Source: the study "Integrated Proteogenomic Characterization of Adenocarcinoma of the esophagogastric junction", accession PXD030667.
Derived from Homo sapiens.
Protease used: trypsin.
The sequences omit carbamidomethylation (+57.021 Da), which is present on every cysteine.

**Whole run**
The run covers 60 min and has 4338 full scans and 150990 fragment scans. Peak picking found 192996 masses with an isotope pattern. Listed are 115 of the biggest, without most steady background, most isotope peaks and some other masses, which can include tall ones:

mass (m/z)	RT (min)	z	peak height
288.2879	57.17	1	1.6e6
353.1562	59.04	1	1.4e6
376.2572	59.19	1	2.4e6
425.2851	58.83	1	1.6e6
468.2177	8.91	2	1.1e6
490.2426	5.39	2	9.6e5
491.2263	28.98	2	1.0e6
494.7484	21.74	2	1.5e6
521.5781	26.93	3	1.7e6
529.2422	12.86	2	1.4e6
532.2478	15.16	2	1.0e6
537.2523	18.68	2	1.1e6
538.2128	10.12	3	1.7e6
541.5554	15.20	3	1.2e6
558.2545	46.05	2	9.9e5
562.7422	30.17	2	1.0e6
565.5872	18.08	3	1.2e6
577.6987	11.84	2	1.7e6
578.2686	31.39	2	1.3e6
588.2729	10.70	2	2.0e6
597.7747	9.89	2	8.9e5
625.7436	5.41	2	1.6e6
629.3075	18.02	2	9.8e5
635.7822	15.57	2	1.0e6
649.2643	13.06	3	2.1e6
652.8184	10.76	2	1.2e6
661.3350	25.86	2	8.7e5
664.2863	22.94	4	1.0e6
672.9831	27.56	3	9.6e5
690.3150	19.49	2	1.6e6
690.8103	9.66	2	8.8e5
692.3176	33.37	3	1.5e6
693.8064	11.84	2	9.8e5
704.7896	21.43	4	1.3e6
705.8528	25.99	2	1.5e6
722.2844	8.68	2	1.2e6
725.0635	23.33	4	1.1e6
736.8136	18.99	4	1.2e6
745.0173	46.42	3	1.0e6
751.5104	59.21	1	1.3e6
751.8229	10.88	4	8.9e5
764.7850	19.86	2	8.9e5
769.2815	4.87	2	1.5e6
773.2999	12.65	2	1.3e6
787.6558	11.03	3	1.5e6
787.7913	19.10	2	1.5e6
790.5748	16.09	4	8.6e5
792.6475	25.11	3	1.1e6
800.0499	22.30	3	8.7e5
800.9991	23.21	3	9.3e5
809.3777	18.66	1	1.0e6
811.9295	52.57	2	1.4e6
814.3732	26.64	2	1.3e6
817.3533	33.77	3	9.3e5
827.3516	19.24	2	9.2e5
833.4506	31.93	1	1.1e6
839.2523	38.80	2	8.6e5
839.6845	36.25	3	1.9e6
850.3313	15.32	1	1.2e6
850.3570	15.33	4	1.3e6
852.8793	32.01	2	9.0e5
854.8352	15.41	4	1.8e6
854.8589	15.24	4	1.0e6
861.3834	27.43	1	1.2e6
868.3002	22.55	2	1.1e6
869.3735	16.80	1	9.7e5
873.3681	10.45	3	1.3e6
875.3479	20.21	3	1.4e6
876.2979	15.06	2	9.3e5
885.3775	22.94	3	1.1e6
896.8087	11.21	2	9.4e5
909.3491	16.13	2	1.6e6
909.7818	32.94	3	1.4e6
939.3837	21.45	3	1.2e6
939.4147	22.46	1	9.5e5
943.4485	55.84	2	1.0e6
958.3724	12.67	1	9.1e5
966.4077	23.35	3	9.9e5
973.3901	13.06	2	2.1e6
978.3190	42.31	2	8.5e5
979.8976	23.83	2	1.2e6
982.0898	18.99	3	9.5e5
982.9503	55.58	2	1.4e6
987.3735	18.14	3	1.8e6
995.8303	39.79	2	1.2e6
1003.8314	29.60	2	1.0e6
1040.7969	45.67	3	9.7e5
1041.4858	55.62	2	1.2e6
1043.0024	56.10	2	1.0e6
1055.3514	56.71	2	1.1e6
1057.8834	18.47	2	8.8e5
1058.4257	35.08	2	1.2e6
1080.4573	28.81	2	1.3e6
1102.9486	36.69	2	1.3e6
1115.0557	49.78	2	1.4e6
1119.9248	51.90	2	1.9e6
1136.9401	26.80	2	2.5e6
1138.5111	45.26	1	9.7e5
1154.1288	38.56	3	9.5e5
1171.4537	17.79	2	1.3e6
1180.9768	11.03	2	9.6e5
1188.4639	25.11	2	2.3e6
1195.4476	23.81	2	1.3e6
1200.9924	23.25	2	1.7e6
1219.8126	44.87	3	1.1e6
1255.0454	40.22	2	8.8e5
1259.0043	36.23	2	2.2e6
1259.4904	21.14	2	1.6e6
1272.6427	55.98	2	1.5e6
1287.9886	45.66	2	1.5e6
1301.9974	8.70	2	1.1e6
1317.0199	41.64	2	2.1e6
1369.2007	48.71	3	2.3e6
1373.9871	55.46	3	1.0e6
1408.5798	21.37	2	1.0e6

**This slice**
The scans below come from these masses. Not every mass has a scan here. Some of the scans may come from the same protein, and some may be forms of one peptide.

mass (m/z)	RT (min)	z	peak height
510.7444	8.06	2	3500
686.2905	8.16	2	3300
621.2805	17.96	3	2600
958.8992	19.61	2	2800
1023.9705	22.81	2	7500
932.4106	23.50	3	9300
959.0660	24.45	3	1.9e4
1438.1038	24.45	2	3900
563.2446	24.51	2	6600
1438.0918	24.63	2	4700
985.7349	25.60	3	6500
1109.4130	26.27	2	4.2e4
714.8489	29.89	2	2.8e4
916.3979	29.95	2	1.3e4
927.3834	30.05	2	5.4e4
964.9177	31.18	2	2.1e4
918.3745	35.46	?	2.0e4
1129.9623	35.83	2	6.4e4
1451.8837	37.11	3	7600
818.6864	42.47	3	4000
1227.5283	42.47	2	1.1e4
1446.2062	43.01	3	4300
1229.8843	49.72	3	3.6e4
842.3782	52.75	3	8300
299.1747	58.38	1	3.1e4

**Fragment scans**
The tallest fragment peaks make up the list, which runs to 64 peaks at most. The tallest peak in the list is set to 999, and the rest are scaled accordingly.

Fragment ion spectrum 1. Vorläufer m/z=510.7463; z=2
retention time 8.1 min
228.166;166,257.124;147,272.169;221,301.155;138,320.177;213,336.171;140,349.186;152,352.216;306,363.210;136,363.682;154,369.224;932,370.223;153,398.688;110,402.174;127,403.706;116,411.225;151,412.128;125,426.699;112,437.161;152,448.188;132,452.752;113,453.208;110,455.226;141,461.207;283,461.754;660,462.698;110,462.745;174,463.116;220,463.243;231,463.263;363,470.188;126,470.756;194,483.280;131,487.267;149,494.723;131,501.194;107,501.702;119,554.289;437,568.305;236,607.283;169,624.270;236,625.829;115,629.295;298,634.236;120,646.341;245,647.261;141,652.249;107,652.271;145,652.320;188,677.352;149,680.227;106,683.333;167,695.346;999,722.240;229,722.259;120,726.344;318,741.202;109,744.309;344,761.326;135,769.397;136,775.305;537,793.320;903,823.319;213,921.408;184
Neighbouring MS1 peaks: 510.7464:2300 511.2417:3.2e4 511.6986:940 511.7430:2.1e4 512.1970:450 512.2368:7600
Assigned peaks:
272.169 y2 +PR
369.224 y3 +P
793.320 y6 +ENT[Phospho]
921.408 y7 +K
461.207 y7^2
228.166 b2 +VK
652.271 b5 +ENT[Phospho]
647.261 y5-NH3
695.346 y6-H3PO4
775.305 y6-H2O
554.289 b5-H3PO4
624.270 a5
461.754 precursor-H3PO4^2
Top hit: VKENT[Phospho]PPR
Posterior probability: 98%
Lower-ranked matches: none
Source protein: Homeodomain-interacting protein kinase 2 (HIPK2, Q9H2X6)

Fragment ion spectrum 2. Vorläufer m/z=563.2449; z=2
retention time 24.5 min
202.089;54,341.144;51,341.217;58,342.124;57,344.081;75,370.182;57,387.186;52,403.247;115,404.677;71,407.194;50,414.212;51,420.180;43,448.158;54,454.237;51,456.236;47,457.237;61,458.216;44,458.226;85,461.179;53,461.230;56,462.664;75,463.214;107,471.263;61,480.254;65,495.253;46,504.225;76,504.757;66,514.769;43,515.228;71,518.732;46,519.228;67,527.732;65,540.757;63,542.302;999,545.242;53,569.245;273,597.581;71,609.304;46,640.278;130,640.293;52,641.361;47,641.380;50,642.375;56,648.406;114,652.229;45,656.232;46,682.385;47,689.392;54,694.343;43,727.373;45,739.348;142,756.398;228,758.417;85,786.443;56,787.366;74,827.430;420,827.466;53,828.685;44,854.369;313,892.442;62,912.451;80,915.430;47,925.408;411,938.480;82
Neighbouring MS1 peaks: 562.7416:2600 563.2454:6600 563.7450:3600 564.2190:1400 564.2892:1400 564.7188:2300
Assigned peaks:
569.245 y4
640.278 y5 +A
739.348 y6 +V
370.182 y6^2
854.369 y7 +D
925.408 y8 +A
463.214 y8^2
527.732 y9^2 +E
471.263 y4-H3PO4
542.302 y5-H3PO4
641.380 y6-H3PO4
756.398 y7-H3PO4
827.430 y8-H3PO4
518.732 y9-H2O^2
519.228 y9-NH3^2
Top hit: AEADVAS[Phospho]LNR
Posterior probability: 99%
Lower-ranked matches: none
Source protein: Tropomyosin alpha-1 chain (TPM1, P09493) (or a close relative)

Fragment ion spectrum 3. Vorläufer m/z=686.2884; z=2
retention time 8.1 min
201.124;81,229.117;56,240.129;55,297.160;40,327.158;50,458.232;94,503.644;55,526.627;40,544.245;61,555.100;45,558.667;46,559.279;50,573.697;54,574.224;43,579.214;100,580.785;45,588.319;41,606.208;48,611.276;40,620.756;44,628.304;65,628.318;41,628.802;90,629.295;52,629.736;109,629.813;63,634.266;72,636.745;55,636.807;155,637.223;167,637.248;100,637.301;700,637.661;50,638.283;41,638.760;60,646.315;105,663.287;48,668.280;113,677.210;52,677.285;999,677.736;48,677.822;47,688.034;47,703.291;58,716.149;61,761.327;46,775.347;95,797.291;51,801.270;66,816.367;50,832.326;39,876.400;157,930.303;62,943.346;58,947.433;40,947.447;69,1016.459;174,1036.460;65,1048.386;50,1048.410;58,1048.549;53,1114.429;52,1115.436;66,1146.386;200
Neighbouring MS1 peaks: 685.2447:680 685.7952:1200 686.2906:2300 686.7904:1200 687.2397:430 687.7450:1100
Assigned peaks:
458.232 y4
559.279 y5 +T
646.315 y6 +S
775.347 y7 +E
876.400 y8 +T
947.447 y9 +A
1114.429 y10 +S[Phospho]
628.304 y6-H2O
629.295 y6-NH3
1016.459 y10-H3PO4
240.129 b2-H2O
327.158 b3-H3PO4
579.214 b5-H2O
816.367 b8-H3PO4
637.301 precursor-H3PO4^2
677.285 precursor-H2O^2
1115.436 y10 13C
Top hit: EKS[Phospho]ATESTPGER
Posterior probability: 99%
Lower-ranked matches: none
Source protein: Chromodomain-helicase-DNA-binding protein 3 (CHD3, Q12873)

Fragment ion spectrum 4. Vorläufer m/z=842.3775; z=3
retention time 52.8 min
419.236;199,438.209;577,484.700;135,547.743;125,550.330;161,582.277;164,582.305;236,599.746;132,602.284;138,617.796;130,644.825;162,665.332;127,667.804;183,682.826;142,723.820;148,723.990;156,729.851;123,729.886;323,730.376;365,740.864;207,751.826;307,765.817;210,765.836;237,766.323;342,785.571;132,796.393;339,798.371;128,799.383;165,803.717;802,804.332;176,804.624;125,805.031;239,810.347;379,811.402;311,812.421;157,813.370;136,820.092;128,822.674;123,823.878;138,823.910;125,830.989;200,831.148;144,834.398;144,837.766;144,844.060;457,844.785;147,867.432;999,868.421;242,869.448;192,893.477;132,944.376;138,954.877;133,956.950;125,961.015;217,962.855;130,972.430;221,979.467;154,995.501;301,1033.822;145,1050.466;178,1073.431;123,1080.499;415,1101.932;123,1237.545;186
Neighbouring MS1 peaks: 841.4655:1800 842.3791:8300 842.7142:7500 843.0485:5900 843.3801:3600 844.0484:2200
Assigned peaks: no ion series assigned
Top hit: unidentified

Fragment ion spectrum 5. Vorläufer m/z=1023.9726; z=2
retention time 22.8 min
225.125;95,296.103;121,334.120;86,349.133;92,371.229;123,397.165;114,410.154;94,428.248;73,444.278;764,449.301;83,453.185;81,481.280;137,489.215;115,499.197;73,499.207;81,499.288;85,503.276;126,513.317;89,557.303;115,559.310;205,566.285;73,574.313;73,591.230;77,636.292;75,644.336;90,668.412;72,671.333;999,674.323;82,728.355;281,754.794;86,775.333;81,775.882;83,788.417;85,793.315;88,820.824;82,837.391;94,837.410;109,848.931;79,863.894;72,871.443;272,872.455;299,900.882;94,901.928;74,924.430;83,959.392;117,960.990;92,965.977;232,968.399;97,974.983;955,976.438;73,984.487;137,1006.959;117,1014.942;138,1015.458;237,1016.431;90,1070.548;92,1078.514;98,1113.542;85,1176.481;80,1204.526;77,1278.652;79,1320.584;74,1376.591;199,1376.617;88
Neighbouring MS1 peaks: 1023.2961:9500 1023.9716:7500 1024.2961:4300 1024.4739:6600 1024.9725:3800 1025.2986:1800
Assigned peaks:
444.278 y4
559.310 y5 +D
871.443 y8 +PTN
1376.617 y13
371.229 b3 +KEL
499.288 b4 +Q
671.333 b6 +GD
728.355 b7 +G
1176.481 b11
1204.526 y11-H2O
1278.652 y13-H3PO4
481.280 b4-H2O
1078.514 b11-H3PO4
793.315 b15-H2O^2
901.928 b18-H3PO4^2
974.983 precursor-H3PO4^2
1015.458 precursor-NH3^2
Top hit: KELQGDGPPSS[Phospho]PTNDPTVK
Posterior probability: 70%
Lower-ranked matches: KELQGDGPPS[Phospho]SPTNDPTVK 20%
The site of the modification is ambiguous.
Source protein: Chromodomain-helicase-DNA-binding protein 3 (CHD3, Q12873)

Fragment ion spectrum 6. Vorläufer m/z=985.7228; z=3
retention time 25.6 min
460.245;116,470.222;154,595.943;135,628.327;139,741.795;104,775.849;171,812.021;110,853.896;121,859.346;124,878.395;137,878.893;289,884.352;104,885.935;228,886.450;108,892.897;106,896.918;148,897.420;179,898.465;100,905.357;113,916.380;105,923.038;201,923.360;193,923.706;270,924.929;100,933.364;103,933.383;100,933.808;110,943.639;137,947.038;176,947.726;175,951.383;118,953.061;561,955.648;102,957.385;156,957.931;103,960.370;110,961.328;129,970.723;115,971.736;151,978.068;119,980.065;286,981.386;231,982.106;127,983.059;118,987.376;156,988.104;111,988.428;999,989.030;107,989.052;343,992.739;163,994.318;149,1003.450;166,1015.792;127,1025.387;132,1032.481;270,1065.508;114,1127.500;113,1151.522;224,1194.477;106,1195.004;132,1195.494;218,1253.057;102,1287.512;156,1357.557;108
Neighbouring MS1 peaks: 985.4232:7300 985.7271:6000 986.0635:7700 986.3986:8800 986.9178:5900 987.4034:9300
Assigned peaks:
460.245 y4
628.327 y6 +PA
775.849 y14^2
859.346 y15^2 +S[Phospho]
916.380 y16^2 +N
1194.477 y22^2
923.038 y25^3 +PTT[Phospho]
470.222 b5-H3PO4
953.061 precursor-H3PO4^3
980.065 precursor-NH3^3
Top hit: TSPTT[Phospho]PEASATNS[Phospho]PCTS[Phospho]KPATPAPSEK
Posterior probability: 20%
Lower-ranked matches: TSPTT[Phospho]PEASATNS[Phospho]PCTSKPAT[Phospho]PAPSEK 15%; TS[Phospho]PTTPEASATNS[Phospho]PCT[Phospho]SKPATPAPSEK 10%; TSPTT[Phospho]PEASATNS[Phospho]PCT[Phospho]SKPATPAPSEK 5%
The site of the modification is ambiguous.
Source protein: Chromodomain-helicase-DNA-binding protein 3 (CHD3, Q12873), if the peptide is right

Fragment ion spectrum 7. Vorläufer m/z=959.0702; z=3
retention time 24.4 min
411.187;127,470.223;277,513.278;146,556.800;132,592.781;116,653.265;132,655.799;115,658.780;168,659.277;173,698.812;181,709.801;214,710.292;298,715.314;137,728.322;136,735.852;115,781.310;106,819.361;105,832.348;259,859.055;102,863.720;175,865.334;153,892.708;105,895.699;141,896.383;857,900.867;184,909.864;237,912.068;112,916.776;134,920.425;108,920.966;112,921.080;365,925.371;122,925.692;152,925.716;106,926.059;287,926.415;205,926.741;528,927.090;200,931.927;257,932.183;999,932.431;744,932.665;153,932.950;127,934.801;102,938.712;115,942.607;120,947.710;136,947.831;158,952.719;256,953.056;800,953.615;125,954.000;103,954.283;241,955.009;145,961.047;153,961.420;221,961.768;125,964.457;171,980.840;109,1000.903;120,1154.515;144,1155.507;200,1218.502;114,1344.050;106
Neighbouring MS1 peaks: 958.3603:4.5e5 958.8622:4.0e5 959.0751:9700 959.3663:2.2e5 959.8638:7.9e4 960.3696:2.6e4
Assigned peaks:
513.278 y10^2
556.800 y11^2 +S
819.361 y15^2
1154.515 y22^2
865.334 b8
470.223 b5-H3PO4
926.415 precursor-H3PO4^3
953.056 precursor-H2O^3
Top hit: TS[Phospho]PTTPEASATNS[Phospho]PCTSKPATPAPSEK
Posterior probability: 25%
Lower-ranked matches: TSPTT[Phospho]PEASATNS[Phospho]PCTSKPATPAPSEK 15%
The site of the modification is ambiguous.
Source protein: Chromodomain-helicase-DNA-binding protein 3 (CHD3, Q12873), if the peptide is right

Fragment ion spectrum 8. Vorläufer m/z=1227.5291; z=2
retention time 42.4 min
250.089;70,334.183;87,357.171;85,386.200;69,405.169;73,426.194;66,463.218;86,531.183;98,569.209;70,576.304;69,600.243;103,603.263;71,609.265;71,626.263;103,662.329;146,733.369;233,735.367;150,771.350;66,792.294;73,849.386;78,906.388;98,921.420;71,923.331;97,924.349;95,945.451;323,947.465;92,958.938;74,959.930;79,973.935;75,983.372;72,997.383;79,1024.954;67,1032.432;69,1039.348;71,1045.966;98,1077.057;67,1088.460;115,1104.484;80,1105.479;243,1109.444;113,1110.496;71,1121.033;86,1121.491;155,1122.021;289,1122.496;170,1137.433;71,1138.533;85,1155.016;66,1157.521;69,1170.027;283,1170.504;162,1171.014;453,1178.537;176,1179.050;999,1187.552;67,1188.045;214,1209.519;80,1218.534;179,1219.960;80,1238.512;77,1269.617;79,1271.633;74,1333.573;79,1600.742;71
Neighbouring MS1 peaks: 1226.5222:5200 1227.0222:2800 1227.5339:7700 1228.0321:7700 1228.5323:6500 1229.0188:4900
Assigned peaks:
662.329 y6
733.369 y7 +A
945.451 y9 +PD
1105.479 y10 +C
1121.491 y19^2
1170.027 y20^2 +P
600.243 b5
923.331 b7 +S[Phospho]R
1137.433 b9 +DV
1088.460 y10-NH3
958.938 y17-H3PO4^2
1121.033 y20-H3PO4^2
1138.533 b10-H3PO4
1109.444 a9
1178.537 precursor-H3PO4^2
1218.534 precursor-H2O^2
Top hit: DPVQCS[Phospho]RDVVICPDASLEDAK
Posterior probability: 99%
Lower-ranked matches: none
Source protein: Parkinson disease protein 7 (PARK7, Q99497)

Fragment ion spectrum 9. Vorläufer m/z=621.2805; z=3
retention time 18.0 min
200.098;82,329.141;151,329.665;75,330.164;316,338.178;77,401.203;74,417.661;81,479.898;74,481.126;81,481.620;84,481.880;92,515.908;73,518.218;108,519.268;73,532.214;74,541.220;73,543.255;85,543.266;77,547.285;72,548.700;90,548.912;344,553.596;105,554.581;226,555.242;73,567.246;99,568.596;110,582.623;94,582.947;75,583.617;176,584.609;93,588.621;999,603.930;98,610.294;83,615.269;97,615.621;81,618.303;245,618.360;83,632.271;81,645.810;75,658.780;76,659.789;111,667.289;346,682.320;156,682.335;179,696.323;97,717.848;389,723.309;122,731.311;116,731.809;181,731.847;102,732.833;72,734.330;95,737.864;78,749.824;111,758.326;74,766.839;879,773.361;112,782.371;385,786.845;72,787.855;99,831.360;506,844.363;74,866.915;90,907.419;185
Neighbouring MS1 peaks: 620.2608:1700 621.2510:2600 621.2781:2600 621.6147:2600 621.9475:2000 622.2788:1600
Assigned peaks:
547.285 y4
338.178 y5^2 +Q
567.246 y8^2 +KYS[Phospho]
667.289 y10^2 +AE
731.311 y11^2 +Q
766.839 y12^2 +A
831.360 y13^2 +E
330.164 b3 +SLE
401.203 b4 +A
786.845 b13^2
844.363 b14^2 +D
329.665 y5-NH3^2
907.419 y7-H3PO4
618.303 y10-H3PO4^2
658.780 y10-NH3^2
682.335 y11-H3PO4^2
717.848 y12-H3PO4^2
758.326 y12-NH3^2
782.371 y13-H3PO4^2
737.864 b13-H3PO4^2
588.621 precursor-H3PO4^3
615.269 precursor-H2O^3
731.809 y11^2 13C
Top hit: SLEAQAEKYS[Phospho]QKEDR
Posterior probability: 99%
Lower-ranked matches: none
Source protein: Tropomyosin alpha-1 chain (TPM1, P09493)

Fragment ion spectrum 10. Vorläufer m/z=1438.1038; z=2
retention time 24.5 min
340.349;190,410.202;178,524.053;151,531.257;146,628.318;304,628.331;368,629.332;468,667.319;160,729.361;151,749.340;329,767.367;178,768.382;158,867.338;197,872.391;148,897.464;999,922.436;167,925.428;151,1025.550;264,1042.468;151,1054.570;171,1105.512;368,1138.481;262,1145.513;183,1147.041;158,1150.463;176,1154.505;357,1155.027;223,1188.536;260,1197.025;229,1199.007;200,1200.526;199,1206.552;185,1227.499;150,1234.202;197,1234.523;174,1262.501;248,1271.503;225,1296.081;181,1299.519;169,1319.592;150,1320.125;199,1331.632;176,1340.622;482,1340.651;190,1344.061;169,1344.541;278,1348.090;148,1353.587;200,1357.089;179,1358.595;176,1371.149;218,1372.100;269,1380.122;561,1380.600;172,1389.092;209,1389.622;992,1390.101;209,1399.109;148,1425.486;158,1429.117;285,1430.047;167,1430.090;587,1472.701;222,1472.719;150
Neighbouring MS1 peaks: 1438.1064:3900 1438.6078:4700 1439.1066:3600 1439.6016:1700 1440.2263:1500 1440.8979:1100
Assigned peaks:
628.331 y6
897.464 y9 +PAT
1025.550 y10 +K
1154.505 y22^2
1344.061 y25^2 +PTT[Phospho]
1105.512 y22-H3PO4^2
925.428 b10-H3PO4
Top hit: TSPTT[Phospho]PEASATNSPCTS[Phospho]KPATPAPSEK
Posterior probability: 20%
Lower-ranked matches: TSPTT[Phospho]PEASATNS[Phospho]PCTSKPATPAPSEK 10%; T[Phospho]SPTTPEASATNSPCTS[Phospho]KPATPAPSEK 10%; TS[Phospho]PTTPEASATNSPCTS[Phospho]KPATPAPSEK 10%
The site of the modification is ambiguous.
Source protein: Chromodomain-helicase-DNA-binding protein 3 (CHD3, Q12873), if the peptide is right

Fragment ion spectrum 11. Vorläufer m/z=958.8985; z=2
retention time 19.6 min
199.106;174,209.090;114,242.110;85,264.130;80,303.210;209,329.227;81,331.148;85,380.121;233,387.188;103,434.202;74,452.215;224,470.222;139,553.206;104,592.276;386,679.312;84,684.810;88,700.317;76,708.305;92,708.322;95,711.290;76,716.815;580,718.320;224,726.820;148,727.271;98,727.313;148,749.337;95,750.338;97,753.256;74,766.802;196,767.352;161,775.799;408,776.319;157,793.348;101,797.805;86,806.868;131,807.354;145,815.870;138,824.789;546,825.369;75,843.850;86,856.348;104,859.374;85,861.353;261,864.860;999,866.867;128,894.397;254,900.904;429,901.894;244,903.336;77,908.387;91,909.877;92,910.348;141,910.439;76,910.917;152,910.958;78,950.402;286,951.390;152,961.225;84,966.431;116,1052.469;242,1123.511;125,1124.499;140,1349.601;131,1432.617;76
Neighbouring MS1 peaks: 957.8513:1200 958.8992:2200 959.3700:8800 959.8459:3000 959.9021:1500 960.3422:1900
Assigned peaks:
592.276 y5
679.312 y6 +S
793.348 y7 +N
894.397 y8 +T
1052.469 y10 +SA
1123.511 y11 +A
1349.601 y13 +PE
864.860 y16^2 +PTT[Phospho]
908.387 y17^2 +S
387.188 b4
776.319 y7-NH3
1432.617 y14-H3PO4
716.815 y14-H3PO4^2
815.870 y16-H3PO4^2
856.348 y16-NH3^2
470.222 b5-H3PO4
767.352 b8-H3PO4
950.402 precursor-NH3^2
380.121 int PTT[Phospho]
Top hit: TSPTT[Phospho]PEASATNSPCTSK
Posterior probability: 99%
Lower-ranked matches: none
Source protein: Chromodomain-helicase-DNA-binding protein 3 (CHD3, Q12873)

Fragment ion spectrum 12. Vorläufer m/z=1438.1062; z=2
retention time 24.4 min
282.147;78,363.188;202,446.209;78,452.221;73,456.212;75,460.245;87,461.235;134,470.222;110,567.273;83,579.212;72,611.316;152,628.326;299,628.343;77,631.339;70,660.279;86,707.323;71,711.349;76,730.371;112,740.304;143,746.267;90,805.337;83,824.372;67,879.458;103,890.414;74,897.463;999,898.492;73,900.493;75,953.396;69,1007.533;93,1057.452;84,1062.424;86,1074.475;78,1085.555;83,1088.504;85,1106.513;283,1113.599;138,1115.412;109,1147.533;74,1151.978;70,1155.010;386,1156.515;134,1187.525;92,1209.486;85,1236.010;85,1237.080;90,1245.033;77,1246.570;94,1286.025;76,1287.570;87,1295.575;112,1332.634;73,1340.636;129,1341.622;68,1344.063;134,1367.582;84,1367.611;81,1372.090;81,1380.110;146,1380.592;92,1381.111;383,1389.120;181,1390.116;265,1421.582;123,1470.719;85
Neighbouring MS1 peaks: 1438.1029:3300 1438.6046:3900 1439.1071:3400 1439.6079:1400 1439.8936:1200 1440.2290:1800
Assigned peaks:
363.188 y3 +SEK
628.326 y6 +PAP
897.463 y9 +PAT
1470.719 y14
1344.063 y25^2
879.458 y9-H2O
1236.010 y23-H2O^2
470.222 b5-H3PO4
567.273 b6-H3PO4
1389.120 precursor-H3PO4^2
Top hit: TSPTT[Phospho]PEASATNS[Phospho]PCTSKPATPAPSEK
Posterior probability: 20%
Lower-ranked matches: TSPTTPEAS[Phospho]ATNS[Phospho]PCTSKPATPAPSEK 10%; TSPTT[Phospho]PEAS[Phospho]ATNSPCTSKPATPAPSEK 5%; TSPTTPEASAT[Phospho]NS[Phospho]PCTSKPATPAPSEK 5%
The site of the modification is ambiguous.
Source protein: Chromodomain-helicase-DNA-binding protein 3 (CHD3, Q12873), if the peptide is right

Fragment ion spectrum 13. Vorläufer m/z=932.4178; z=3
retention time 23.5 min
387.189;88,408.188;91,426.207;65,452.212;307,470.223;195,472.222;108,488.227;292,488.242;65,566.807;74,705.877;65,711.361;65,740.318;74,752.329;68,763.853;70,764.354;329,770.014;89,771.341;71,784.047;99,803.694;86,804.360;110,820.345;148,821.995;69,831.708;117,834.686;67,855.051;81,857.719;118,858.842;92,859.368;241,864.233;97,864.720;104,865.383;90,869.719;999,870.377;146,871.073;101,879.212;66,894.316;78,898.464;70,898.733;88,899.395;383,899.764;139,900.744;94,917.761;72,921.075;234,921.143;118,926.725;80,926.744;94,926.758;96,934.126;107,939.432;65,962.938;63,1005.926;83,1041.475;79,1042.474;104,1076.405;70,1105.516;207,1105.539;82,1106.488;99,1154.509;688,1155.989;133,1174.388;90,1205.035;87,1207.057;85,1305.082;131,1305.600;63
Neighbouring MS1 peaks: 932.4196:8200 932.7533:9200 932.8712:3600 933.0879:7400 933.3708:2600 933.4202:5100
Assigned peaks:
1105.539 y10
1005.926 y19^2
1041.475 y20^2 +A
1154.509 y22^2 +PE
1205.035 y23^2 +T
387.189 b4
488.242 b5 +T
711.361 y7-H3PO4
1105.516 y22-H3PO4^2
470.223 b5-H2O
899.764 precursor-H3PO4^3
926.744 precursor-NH3^3
Top hit: TSPTTPEASATNSPCTSKPAT[Phospho]PAPSEK
Posterior probability: 40%
Lower-ranked matches: TSPTTPEASATNSPCTSKPATPAPS[Phospho]EK 10%
The site of the modification is ambiguous.
Source protein: Chromodomain-helicase-DNA-binding protein 3 (CHD3, Q12873), if the peptide is right

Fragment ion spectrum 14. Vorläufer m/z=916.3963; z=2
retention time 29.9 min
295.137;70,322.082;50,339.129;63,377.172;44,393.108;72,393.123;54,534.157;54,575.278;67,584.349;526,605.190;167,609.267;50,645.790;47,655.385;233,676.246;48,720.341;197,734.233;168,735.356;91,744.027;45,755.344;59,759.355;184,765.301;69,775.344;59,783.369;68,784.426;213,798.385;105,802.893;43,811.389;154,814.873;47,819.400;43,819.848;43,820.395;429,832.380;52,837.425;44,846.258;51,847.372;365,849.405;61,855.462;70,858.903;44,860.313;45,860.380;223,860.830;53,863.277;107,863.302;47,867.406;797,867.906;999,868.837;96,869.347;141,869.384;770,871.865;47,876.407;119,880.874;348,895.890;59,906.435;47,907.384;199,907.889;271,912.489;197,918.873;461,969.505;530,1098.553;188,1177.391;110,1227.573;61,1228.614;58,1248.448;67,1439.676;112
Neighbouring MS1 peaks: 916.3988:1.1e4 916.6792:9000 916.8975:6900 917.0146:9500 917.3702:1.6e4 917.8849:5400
Assigned peaks:
584.349 y6
655.385 y7 +A
784.426 y8 +E
855.462 y9 +A
912.489 y10 +G
969.505 y11 +G
1098.553 y12 +E
1227.573 y13 +E
1439.676 y15 +PD
720.341 y15^2
880.874 y18^2 +PGS[Phospho]
393.123 b4
605.190 b6 +PD
734.233 b7 +E
863.277 b8 +E
1177.391 b12
1248.448 b13 +A
783.369 y17-H3PO4^2
871.865 y18-H2O^2
295.137 b4-H3PO4
765.301 b8-H3PO4
867.406 precursor-H3PO4^2
907.384 precursor-H2O^2
907.889 precursor-NH3^2
534.157 int PGS[Phospho]PD
867.906 precursor-H3PO4^2 13C
Top hit: APGS[Phospho]PDEEGGAEAPAAGIR
Posterior probability: 99%
Lower-ranked matches: none
Source protein: Synemin (SYNM, O15061)

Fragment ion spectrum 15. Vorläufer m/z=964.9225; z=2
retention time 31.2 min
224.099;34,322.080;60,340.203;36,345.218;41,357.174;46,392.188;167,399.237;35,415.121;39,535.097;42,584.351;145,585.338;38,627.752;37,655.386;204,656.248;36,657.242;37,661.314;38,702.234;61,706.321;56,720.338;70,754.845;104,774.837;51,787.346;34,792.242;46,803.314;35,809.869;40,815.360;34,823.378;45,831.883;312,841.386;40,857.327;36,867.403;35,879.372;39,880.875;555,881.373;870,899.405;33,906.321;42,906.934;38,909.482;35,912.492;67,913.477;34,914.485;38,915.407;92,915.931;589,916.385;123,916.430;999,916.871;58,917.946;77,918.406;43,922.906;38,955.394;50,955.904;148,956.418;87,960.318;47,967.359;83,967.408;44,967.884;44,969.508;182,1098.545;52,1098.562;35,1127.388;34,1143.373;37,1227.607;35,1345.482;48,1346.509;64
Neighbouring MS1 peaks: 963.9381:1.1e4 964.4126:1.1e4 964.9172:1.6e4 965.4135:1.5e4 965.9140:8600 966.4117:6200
Compared with scan 14, this peptide measures about 97.05 Da heavier. Shared peaks include scan 14's y6, y7, y10, y11, y12, y15^2 and y18^2. Moved by the same mass: scan 14's b8 to 960.318 (b9 here), b13 to 1345.482 (b14 here).
Assigned peaks:
345.218 y3 +GIR
584.351 y6 +PAA
655.386 y7 +A
912.492 y10 +GAE
969.508 y11 +G
1098.562 y12 +E
1227.607 y13 +E
720.338 y15^2 +PD
880.875 y18^2 +PGS[Phospho]
916.385 y19^2 +A
960.318 b9
1345.482 b14
399.237 y4-NH3
754.845 y16-H3PO4^2
831.883 y18-H3PO4^2
867.403 y19-H3PO4^2
392.188 b5-H3PO4
1127.388 b12-H2O
915.931 precursor-H3PO4^2
955.904 precursor-H2O^2
956.418 precursor-NH3^2
322.080 int PGS[Phospho]
881.373 y18^2 13C
916.430 precursor-H3PO4^2 13C
Top hit: PAPGS[Phospho]PDEEGGAEAPAAGIR
Posterior probability: 99%
Lower-ranked matches: none
Source protein: Synemin (SYNM, O15061)

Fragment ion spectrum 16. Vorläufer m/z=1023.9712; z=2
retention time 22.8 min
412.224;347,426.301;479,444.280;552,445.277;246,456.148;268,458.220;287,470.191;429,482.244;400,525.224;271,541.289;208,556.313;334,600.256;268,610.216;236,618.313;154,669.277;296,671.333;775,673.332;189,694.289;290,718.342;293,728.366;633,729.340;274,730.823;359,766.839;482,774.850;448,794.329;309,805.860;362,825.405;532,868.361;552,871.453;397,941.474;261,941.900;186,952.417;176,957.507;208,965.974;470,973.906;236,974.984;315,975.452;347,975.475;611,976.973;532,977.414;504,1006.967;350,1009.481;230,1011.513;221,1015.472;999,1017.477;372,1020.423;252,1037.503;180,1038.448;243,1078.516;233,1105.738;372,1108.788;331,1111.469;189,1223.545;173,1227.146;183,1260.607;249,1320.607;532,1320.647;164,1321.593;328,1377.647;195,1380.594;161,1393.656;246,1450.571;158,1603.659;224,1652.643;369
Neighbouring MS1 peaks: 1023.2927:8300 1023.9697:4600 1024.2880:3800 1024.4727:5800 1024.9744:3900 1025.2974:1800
Assigned peaks:
444.280 y4
871.453 y8
1038.448 y9 +S[Phospho]
556.313 b5
671.333 b6 +D
728.366 b7 +G
825.405 b8 +P
1009.481 b10 +PS
1603.659 b15
541.289 y5-H2O
1020.423 y9-H2O
1393.656 y14-H3PO4
1078.516 b11-H3PO4
941.900 b18-H2O^2
974.984 precursor-H3PO4^2
1015.472 precursor-NH3^2
Top hit: KELQGDGPPSS[Phospho]PTNDPTVK
Posterior probability: 85%
Lower-ranked matches: none
Source protein: Chromodomain-helicase-DNA-binding protein 3 (CHD3, Q12873)

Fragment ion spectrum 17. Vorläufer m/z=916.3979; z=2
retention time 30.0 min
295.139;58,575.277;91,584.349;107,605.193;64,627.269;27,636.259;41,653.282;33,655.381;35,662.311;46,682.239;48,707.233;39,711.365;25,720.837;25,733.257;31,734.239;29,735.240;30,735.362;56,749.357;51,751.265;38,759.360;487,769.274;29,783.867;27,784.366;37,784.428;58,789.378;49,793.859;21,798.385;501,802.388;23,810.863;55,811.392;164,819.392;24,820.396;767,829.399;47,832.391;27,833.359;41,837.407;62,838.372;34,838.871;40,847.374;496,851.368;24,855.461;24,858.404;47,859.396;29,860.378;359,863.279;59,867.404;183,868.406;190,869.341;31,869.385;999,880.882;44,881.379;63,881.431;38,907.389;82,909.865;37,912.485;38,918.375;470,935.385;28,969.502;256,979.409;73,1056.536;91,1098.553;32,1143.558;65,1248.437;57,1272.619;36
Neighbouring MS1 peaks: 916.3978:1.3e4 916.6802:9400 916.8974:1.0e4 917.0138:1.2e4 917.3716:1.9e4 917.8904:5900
Same precursor as scan 14 and at about the same time. Recurring here: scan 14's y6, y7, y8, y9, y10, y11, y12 and y18^2.
Assigned peaks:
584.349 y6
655.381 y7 +A
784.428 y8 +E
855.461 y9 +A
912.485 y10 +G
969.502 y11 +G
1098.553 y12 +E
880.882 y18^2
605.193 b6
734.239 b7 +E
863.279 b8 +E
1248.437 b13
295.139 b4-H3PO4
636.259 b7-H3PO4
867.404 precursor-H3PO4^2
907.389 precursor-H2O^2
881.379 y18^2 13C
Top hit: APGS[Phospho]PDEEGGAEAPAAGIR
Posterior probability: 99%
Lower-ranked matches: none
Source protein: Synemin (SYNM, O15061)

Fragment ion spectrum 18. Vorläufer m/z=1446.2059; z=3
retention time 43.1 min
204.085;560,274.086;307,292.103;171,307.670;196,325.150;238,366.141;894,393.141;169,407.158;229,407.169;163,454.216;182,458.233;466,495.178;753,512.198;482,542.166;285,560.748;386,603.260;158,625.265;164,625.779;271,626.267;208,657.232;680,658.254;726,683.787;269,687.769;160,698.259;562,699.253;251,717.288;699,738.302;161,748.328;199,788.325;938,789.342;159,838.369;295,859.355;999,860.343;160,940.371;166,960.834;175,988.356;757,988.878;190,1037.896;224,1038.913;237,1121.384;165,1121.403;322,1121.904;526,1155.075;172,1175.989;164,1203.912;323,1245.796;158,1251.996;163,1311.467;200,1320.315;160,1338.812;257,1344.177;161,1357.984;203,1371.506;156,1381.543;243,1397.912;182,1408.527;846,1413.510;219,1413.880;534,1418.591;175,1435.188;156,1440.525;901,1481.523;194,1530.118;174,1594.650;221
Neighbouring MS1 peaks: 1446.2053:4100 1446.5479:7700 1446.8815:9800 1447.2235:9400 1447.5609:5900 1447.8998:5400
Assigned peaks:
458.233 y4
307.670 y5^2 +R
560.748 y9^2
625.265 y10^2 +E
988.356 y16^2
1037.896 y17^2 +V
1121.403 y18^2 +S[Phospho]
325.150 b3 +[Gln->pyro-Glu]-QVN
717.288 b6 +YND
788.325 b7 +A
859.355 b8 +A
738.302 y12-H2O^2
1440.525 precursor-NH3^3
393.141 int YND
1121.904 y18^2 13C
Top hit: [Gln->pyro-Glu]-QVNYNDAAQEDQDNQSEYS[Phospho]VGS[Phospho]EEEDEDFDERPEGR
Posterior probability: 60%
Lower-ranked matches: [Gln->pyro-Glu]-QVNYNDAAQEDQDNQS[Phospho]EYSVGS[Phospho]EEEDEDFDERPEGR 20%; [Gln->pyro-Glu]-QVNYNDAAQEDQDNQSEY[Phospho]SVGS[Phospho]EEEDEDFDERPEGR 10%
The site of the modification is ambiguous.
Source protein: Chromodomain-helicase-DNA-binding protein 3 (CHD3, Q12873)

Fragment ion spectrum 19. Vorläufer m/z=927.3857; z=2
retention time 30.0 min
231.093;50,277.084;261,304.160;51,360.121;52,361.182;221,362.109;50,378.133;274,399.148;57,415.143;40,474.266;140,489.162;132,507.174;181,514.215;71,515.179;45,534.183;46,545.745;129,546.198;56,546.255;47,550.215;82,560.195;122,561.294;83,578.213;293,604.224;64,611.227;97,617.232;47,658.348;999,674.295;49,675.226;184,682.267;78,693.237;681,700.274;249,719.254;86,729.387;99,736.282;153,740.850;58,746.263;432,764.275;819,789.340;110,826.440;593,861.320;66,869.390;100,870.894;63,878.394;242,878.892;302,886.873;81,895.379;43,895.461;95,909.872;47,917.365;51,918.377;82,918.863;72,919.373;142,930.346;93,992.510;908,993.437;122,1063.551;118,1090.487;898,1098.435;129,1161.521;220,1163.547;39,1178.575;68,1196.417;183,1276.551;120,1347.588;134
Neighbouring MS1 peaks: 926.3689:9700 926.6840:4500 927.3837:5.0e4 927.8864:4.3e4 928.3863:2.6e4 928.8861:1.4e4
Assigned peaks:
304.160 y2 +ER
361.182 y3 +G
474.266 y4 +L
561.294 y5 +S
658.348 y6 +P
729.387 y7 +A
826.440 y8 +P
993.437 y9 +S[Phospho]
1090.487 y10 +P
545.745 y10^2
1161.521 y11 +A
1276.551 y12 +D
1347.588 y13 +A
674.295 y13^2
789.340 y15^2 +TE
277.084 b2 +M[Oxidation]E
378.133 b3 +T
507.174 b4 +E
578.213 b5 +A
693.237 b6 +D
764.275 b7 +A
861.320 b8 +P
1196.417 b11 +S[Phospho]PA
895.461 y9-H3PO4
992.510 y10-H3PO4
1063.551 y11-H3PO4
1178.575 y12-H3PO4
360.121 b3-H2O
489.162 b4-H2O
514.215 b5-CH4SO
560.195 b5-H2O
675.226 b6-H2O
700.274 b7-CH4SO
746.263 b7-H2O
930.346 b9-H3PO4
1098.435 b11-H3PO4
550.215 a5
736.282 a7
878.394 precursor-H3PO4^2
895.379 precursor-CH4SO^2
918.377 precursor-H2O^2
918.863 precursor-NH3^2
362.109 int PS[Phospho]P
617.232 int PS[Phospho]PAPS
878.892 precursor-H3PO4^2 13C
919.373 precursor-NH3^2 13C
Top hit: M[Oxidation]ETEADAPS[Phospho]PAPSLGER
Posterior probability: 99%
Lower-ranked matches: none
Source protein: Chromodomain-helicase-DNA-binding protein 3 (CHD3, Q12873)

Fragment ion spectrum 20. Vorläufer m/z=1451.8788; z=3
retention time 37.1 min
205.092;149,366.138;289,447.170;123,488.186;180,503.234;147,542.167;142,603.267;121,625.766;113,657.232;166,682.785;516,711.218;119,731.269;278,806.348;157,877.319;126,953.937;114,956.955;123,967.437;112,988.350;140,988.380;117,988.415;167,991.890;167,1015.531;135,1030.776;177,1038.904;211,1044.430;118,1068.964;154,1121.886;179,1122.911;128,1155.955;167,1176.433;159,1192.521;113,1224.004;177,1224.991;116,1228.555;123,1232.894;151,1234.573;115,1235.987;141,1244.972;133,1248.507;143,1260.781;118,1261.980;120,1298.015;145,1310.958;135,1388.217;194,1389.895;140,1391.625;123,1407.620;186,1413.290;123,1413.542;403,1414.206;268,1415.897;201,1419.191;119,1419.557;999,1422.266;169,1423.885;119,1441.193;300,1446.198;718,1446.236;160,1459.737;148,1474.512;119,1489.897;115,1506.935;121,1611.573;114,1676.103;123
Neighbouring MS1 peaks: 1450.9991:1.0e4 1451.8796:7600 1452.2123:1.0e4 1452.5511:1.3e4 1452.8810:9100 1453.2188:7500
Assigned peaks:
503.234 y8^2
682.785 y11^2 +DED
988.350 y16^2
1310.958 y21^2
1248.507 b11
1261.980 y21-H3PO4^2
1446.198 precursor-NH3^3
Top hit: QVNYNDAAQEDQDNQSEYS[Phospho]VGS[Phospho]EEEDEDFDERPEGR
Posterior probability: 15%
Lower-ranked matches: QVNYNDAAQEDQDNQS[Phospho]EYSVGS[Phospho]EEEDEDFDERPEGR 15%; QVNYNDAAQEDQDNQSEY[Phospho]SVGS[Phospho]EEEDEDFDERPEGR 10%; QVNYNDAAQEDQDNQS[Phospho]EYS[Phospho]VGSEEEDEDFDERPEGR 5%
The site of the modification is ambiguous.
Source protein: Chromodomain-helicase-DNA-binding protein 3 (CHD3, Q12873), if the peptide is right

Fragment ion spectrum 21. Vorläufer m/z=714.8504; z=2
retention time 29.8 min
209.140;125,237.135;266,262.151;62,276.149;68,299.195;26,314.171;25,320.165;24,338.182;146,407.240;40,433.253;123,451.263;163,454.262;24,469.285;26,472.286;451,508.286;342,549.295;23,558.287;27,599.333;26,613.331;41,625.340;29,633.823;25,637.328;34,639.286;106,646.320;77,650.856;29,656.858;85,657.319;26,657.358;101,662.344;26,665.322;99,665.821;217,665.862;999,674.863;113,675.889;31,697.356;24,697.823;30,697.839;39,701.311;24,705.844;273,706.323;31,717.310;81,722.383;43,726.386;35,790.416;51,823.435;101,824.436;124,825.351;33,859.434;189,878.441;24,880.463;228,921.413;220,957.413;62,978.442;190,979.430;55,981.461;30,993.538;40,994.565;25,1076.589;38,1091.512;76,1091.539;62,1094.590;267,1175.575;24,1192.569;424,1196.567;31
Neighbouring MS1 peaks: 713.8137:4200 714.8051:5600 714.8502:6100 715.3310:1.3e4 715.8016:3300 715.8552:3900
Assigned peaks:
262.151 y2 +SR
472.286 y4 +PL
639.286 y5 +S[Phospho]
921.413 y8 +PGQ
978.442 y9 +G
1091.512 y10 +L
1192.569 y11 +T
646.320 y12^2 +V
237.135 b2 +HV
338.182 b3 +T
451.263 b4 +L
508.286 b5 +G
790.416 b8 +PGQ
957.413 b9 +S[Phospho]
726.386 y7-H3PO4
823.435 y8-H3PO4
880.463 y9-H3PO4
993.538 y10-H3PO4
1094.590 y11-H3PO4
433.253 b4-H2O
859.434 b9-H3PO4
209.140 a2
665.862 precursor-H3PO4^2
705.844 precursor-H2O^2
Top hit: HVTLGPGQS[Phospho]PLSR
Posterior probability: 99%
Lower-ranked matches: none
Source protein: Synemin (SYNM, O15061)

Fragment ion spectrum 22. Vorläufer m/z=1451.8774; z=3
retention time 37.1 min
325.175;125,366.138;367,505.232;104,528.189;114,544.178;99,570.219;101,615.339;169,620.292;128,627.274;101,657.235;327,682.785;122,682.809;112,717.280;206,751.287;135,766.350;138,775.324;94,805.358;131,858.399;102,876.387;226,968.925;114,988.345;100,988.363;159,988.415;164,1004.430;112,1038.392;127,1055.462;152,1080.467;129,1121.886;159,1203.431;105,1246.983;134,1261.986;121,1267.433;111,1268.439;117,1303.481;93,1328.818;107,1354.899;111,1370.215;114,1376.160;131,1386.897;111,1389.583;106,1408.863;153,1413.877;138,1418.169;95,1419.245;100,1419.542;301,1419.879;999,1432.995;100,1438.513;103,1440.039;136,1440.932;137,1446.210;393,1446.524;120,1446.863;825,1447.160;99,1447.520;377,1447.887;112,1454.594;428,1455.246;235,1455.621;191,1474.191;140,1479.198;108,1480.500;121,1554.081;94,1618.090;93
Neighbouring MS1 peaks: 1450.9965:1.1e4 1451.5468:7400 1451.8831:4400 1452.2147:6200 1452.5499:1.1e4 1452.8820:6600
Assigned peaks:
858.399 y7
682.785 y11^2
988.363 y16^2
1267.433 y20^2
1376.160 y34^3
505.232 b4
805.358 b7 +NDA
876.387 b8 +A
1004.430 b9 +Q
1261.986 y21-H3PO4^2
1480.500 y24-H2O^2
717.280 b6-NH3
1419.245 precursor-H3PO4^3
1446.210 precursor-NH3^3
Top hit: QVNYNDAAQEDQDNQSEYS[Phospho]VGS[Phospho]EEEDEDFDERPEGR
Posterior probability: 35%
Lower-ranked matches: QVNYNDAAQEDQDNQSEY[Phospho]SVGS[Phospho]EEEDEDFDERPEGR 25%; QVNYNDAAQEDQDNQS[Phospho]EYSVGS[Phospho]EEEDEDFDERPEGR 15%; QVNYNDAAQEDQDNQSEY[Phospho]S[Phospho]VGSEEEDEDFDERPEGR 5%
The site of the modification is ambiguous.
Source protein: Chromodomain-helicase-DNA-binding protein 3 (CHD3, Q12873), if the peptide is right

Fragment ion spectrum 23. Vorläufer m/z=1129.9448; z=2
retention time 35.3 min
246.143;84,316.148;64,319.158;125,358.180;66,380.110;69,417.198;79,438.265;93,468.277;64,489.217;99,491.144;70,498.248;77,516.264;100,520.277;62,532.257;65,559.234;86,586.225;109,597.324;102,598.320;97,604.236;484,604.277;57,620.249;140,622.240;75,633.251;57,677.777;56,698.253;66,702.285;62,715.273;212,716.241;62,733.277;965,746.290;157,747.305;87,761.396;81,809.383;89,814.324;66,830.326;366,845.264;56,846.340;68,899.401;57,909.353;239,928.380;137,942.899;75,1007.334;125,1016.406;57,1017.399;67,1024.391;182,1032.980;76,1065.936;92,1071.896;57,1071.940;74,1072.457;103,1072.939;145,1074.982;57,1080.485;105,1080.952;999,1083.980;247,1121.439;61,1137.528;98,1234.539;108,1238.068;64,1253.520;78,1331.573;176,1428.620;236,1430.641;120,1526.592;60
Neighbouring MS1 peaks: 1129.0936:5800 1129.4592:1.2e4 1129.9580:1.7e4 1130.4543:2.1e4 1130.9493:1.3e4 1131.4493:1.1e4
Assigned peaks:
319.158 y3 +DGK
620.249 y6 +GED
1007.334 y9 +YGS[Phospho]
715.273 y13^2
1526.592 y14 +P
489.217 b4
604.236 b5 +D
733.277 b6 +E
830.326 b7 +P
1137.528 b10 +PPL
746.290 y8-H3PO4
909.353 y9-H3PO4
1024.391 y10-H3PO4
1331.573 y13-H3PO4
1428.620 y14-H3PO4
586.225 b5-H2O
716.241 b6-NH3
1234.539 b11-H2O
1080.952 precursor-H3PO4^2
1121.439 precursor-NH3^2
491.144 int DMDE
520.277 int PPPLD
Top hit: KNDMDEPPPLDYGS[Phospho]GEDDGK
Posterior probability: 90%
Lower-ranked matches: none
Source protein: Chromodomain-helicase-DNA-binding protein 3 (CHD3, Q12873)

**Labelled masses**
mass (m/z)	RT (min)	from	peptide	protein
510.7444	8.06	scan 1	VKENT[Phospho]PPR	HIPK2
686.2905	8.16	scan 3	EKS[Phospho]ATESTPGER	CHD3
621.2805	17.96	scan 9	SLEAQAEKYS[Phospho]QKEDR	TPM1
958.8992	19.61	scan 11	TSPTT[Phospho]PEASATNSPCTSK	CHD3
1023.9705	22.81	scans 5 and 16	KELQGDGPPSS[Phospho]PTNDPTVK	CHD3
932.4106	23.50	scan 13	TSPTTPEASATNSPCTSKPAT[Phospho]PAPSEK (only a guess)	CHD3, if the peptide is right
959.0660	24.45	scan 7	TS[Phospho]PTTPEASATNS[Phospho]PCTSKPATPAPSEK (only a guess)	CHD3, if the peptide is right
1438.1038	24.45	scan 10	TSPTT[Phospho]PEASATNSPCTS[Phospho]KPATPAPSEK (only a guess)	CHD3, if the peptide is right
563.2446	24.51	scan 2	AEADVAS[Phospho]LNR	TPM1 (or a close relative)
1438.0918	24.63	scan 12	TSPTT[Phospho]PEASATNS[Phospho]PCTSKPATPAPSEK (only a guess)	CHD3, if the peptide is right
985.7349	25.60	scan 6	TSPTT[Phospho]PEASATNS[Phospho]PCTS[Phospho]KPATPAPSEK (only a guess)	CHD3, if the peptide is right
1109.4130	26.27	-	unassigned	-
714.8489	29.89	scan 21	HVTLGPGQS[Phospho]PLSR	SYNM
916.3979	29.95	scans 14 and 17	APGS[Phospho]PDEEGGAEAPAAGIR	SYNM
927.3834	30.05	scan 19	M[Oxidation]ETEADAPS[Phospho]PAPSLGER	CHD3
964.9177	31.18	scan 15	PAPGS[Phospho]PDEEGGAEAPAAGIR	SYNM
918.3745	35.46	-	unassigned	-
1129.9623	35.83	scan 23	KNDMDEPPPLDYGS[Phospho]GEDDGK	CHD3
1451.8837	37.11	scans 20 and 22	QVNYNDAAQEDQDNQSEYS[Phospho]VGS[Phospho]EEEDEDFDERPEGR (only a guess)	CHD3, if the peptide is right
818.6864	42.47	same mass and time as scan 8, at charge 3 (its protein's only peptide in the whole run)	DPVQCS[Phospho]RDVVICPDASLEDAK	PARK7 (rests on one peptide)
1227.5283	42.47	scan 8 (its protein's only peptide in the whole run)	DPVQCS[Phospho]RDVVICPDASLEDAK	PARK7 (rests on one peptide)
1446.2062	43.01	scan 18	[Gln->pyro-Glu]-QVNYNDAAQEDQDNQSEYS[Phospho]VGS[Phospho]EEEDEDFDERPEGR (site uncertain)	CHD3
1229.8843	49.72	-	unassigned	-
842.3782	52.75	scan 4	unassigned	-
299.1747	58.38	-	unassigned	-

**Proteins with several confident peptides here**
- Scans 2 and 9: 2 peptides of Tropomyosin alpha-1 chain (TPM1, P09493). These scans cover residues 81-90 and 206-220 of its 284 residues. 1 of the peptides could also come from a close relative.
- Scans 3, 5, 11, 16, 18, 19 and 23: 6 peptides of Chromodomain-helicase-DNA-binding protein 3 (CHD3, Q12873). These scans cover residues 584-603, 703-721, 1346-1381, 1537-1554, 1593-1609 and 1639-1650 of its 2000 residues. Scans 6, 7, 10, 12, 13, 20 and 22 may belong here too.
- Scans 14, 15, 17 and 21: 3 peptides of Synemin (SYNM, O15061). These scans cover residues 1045-1064 and 1173-1185 of its 1565 residues.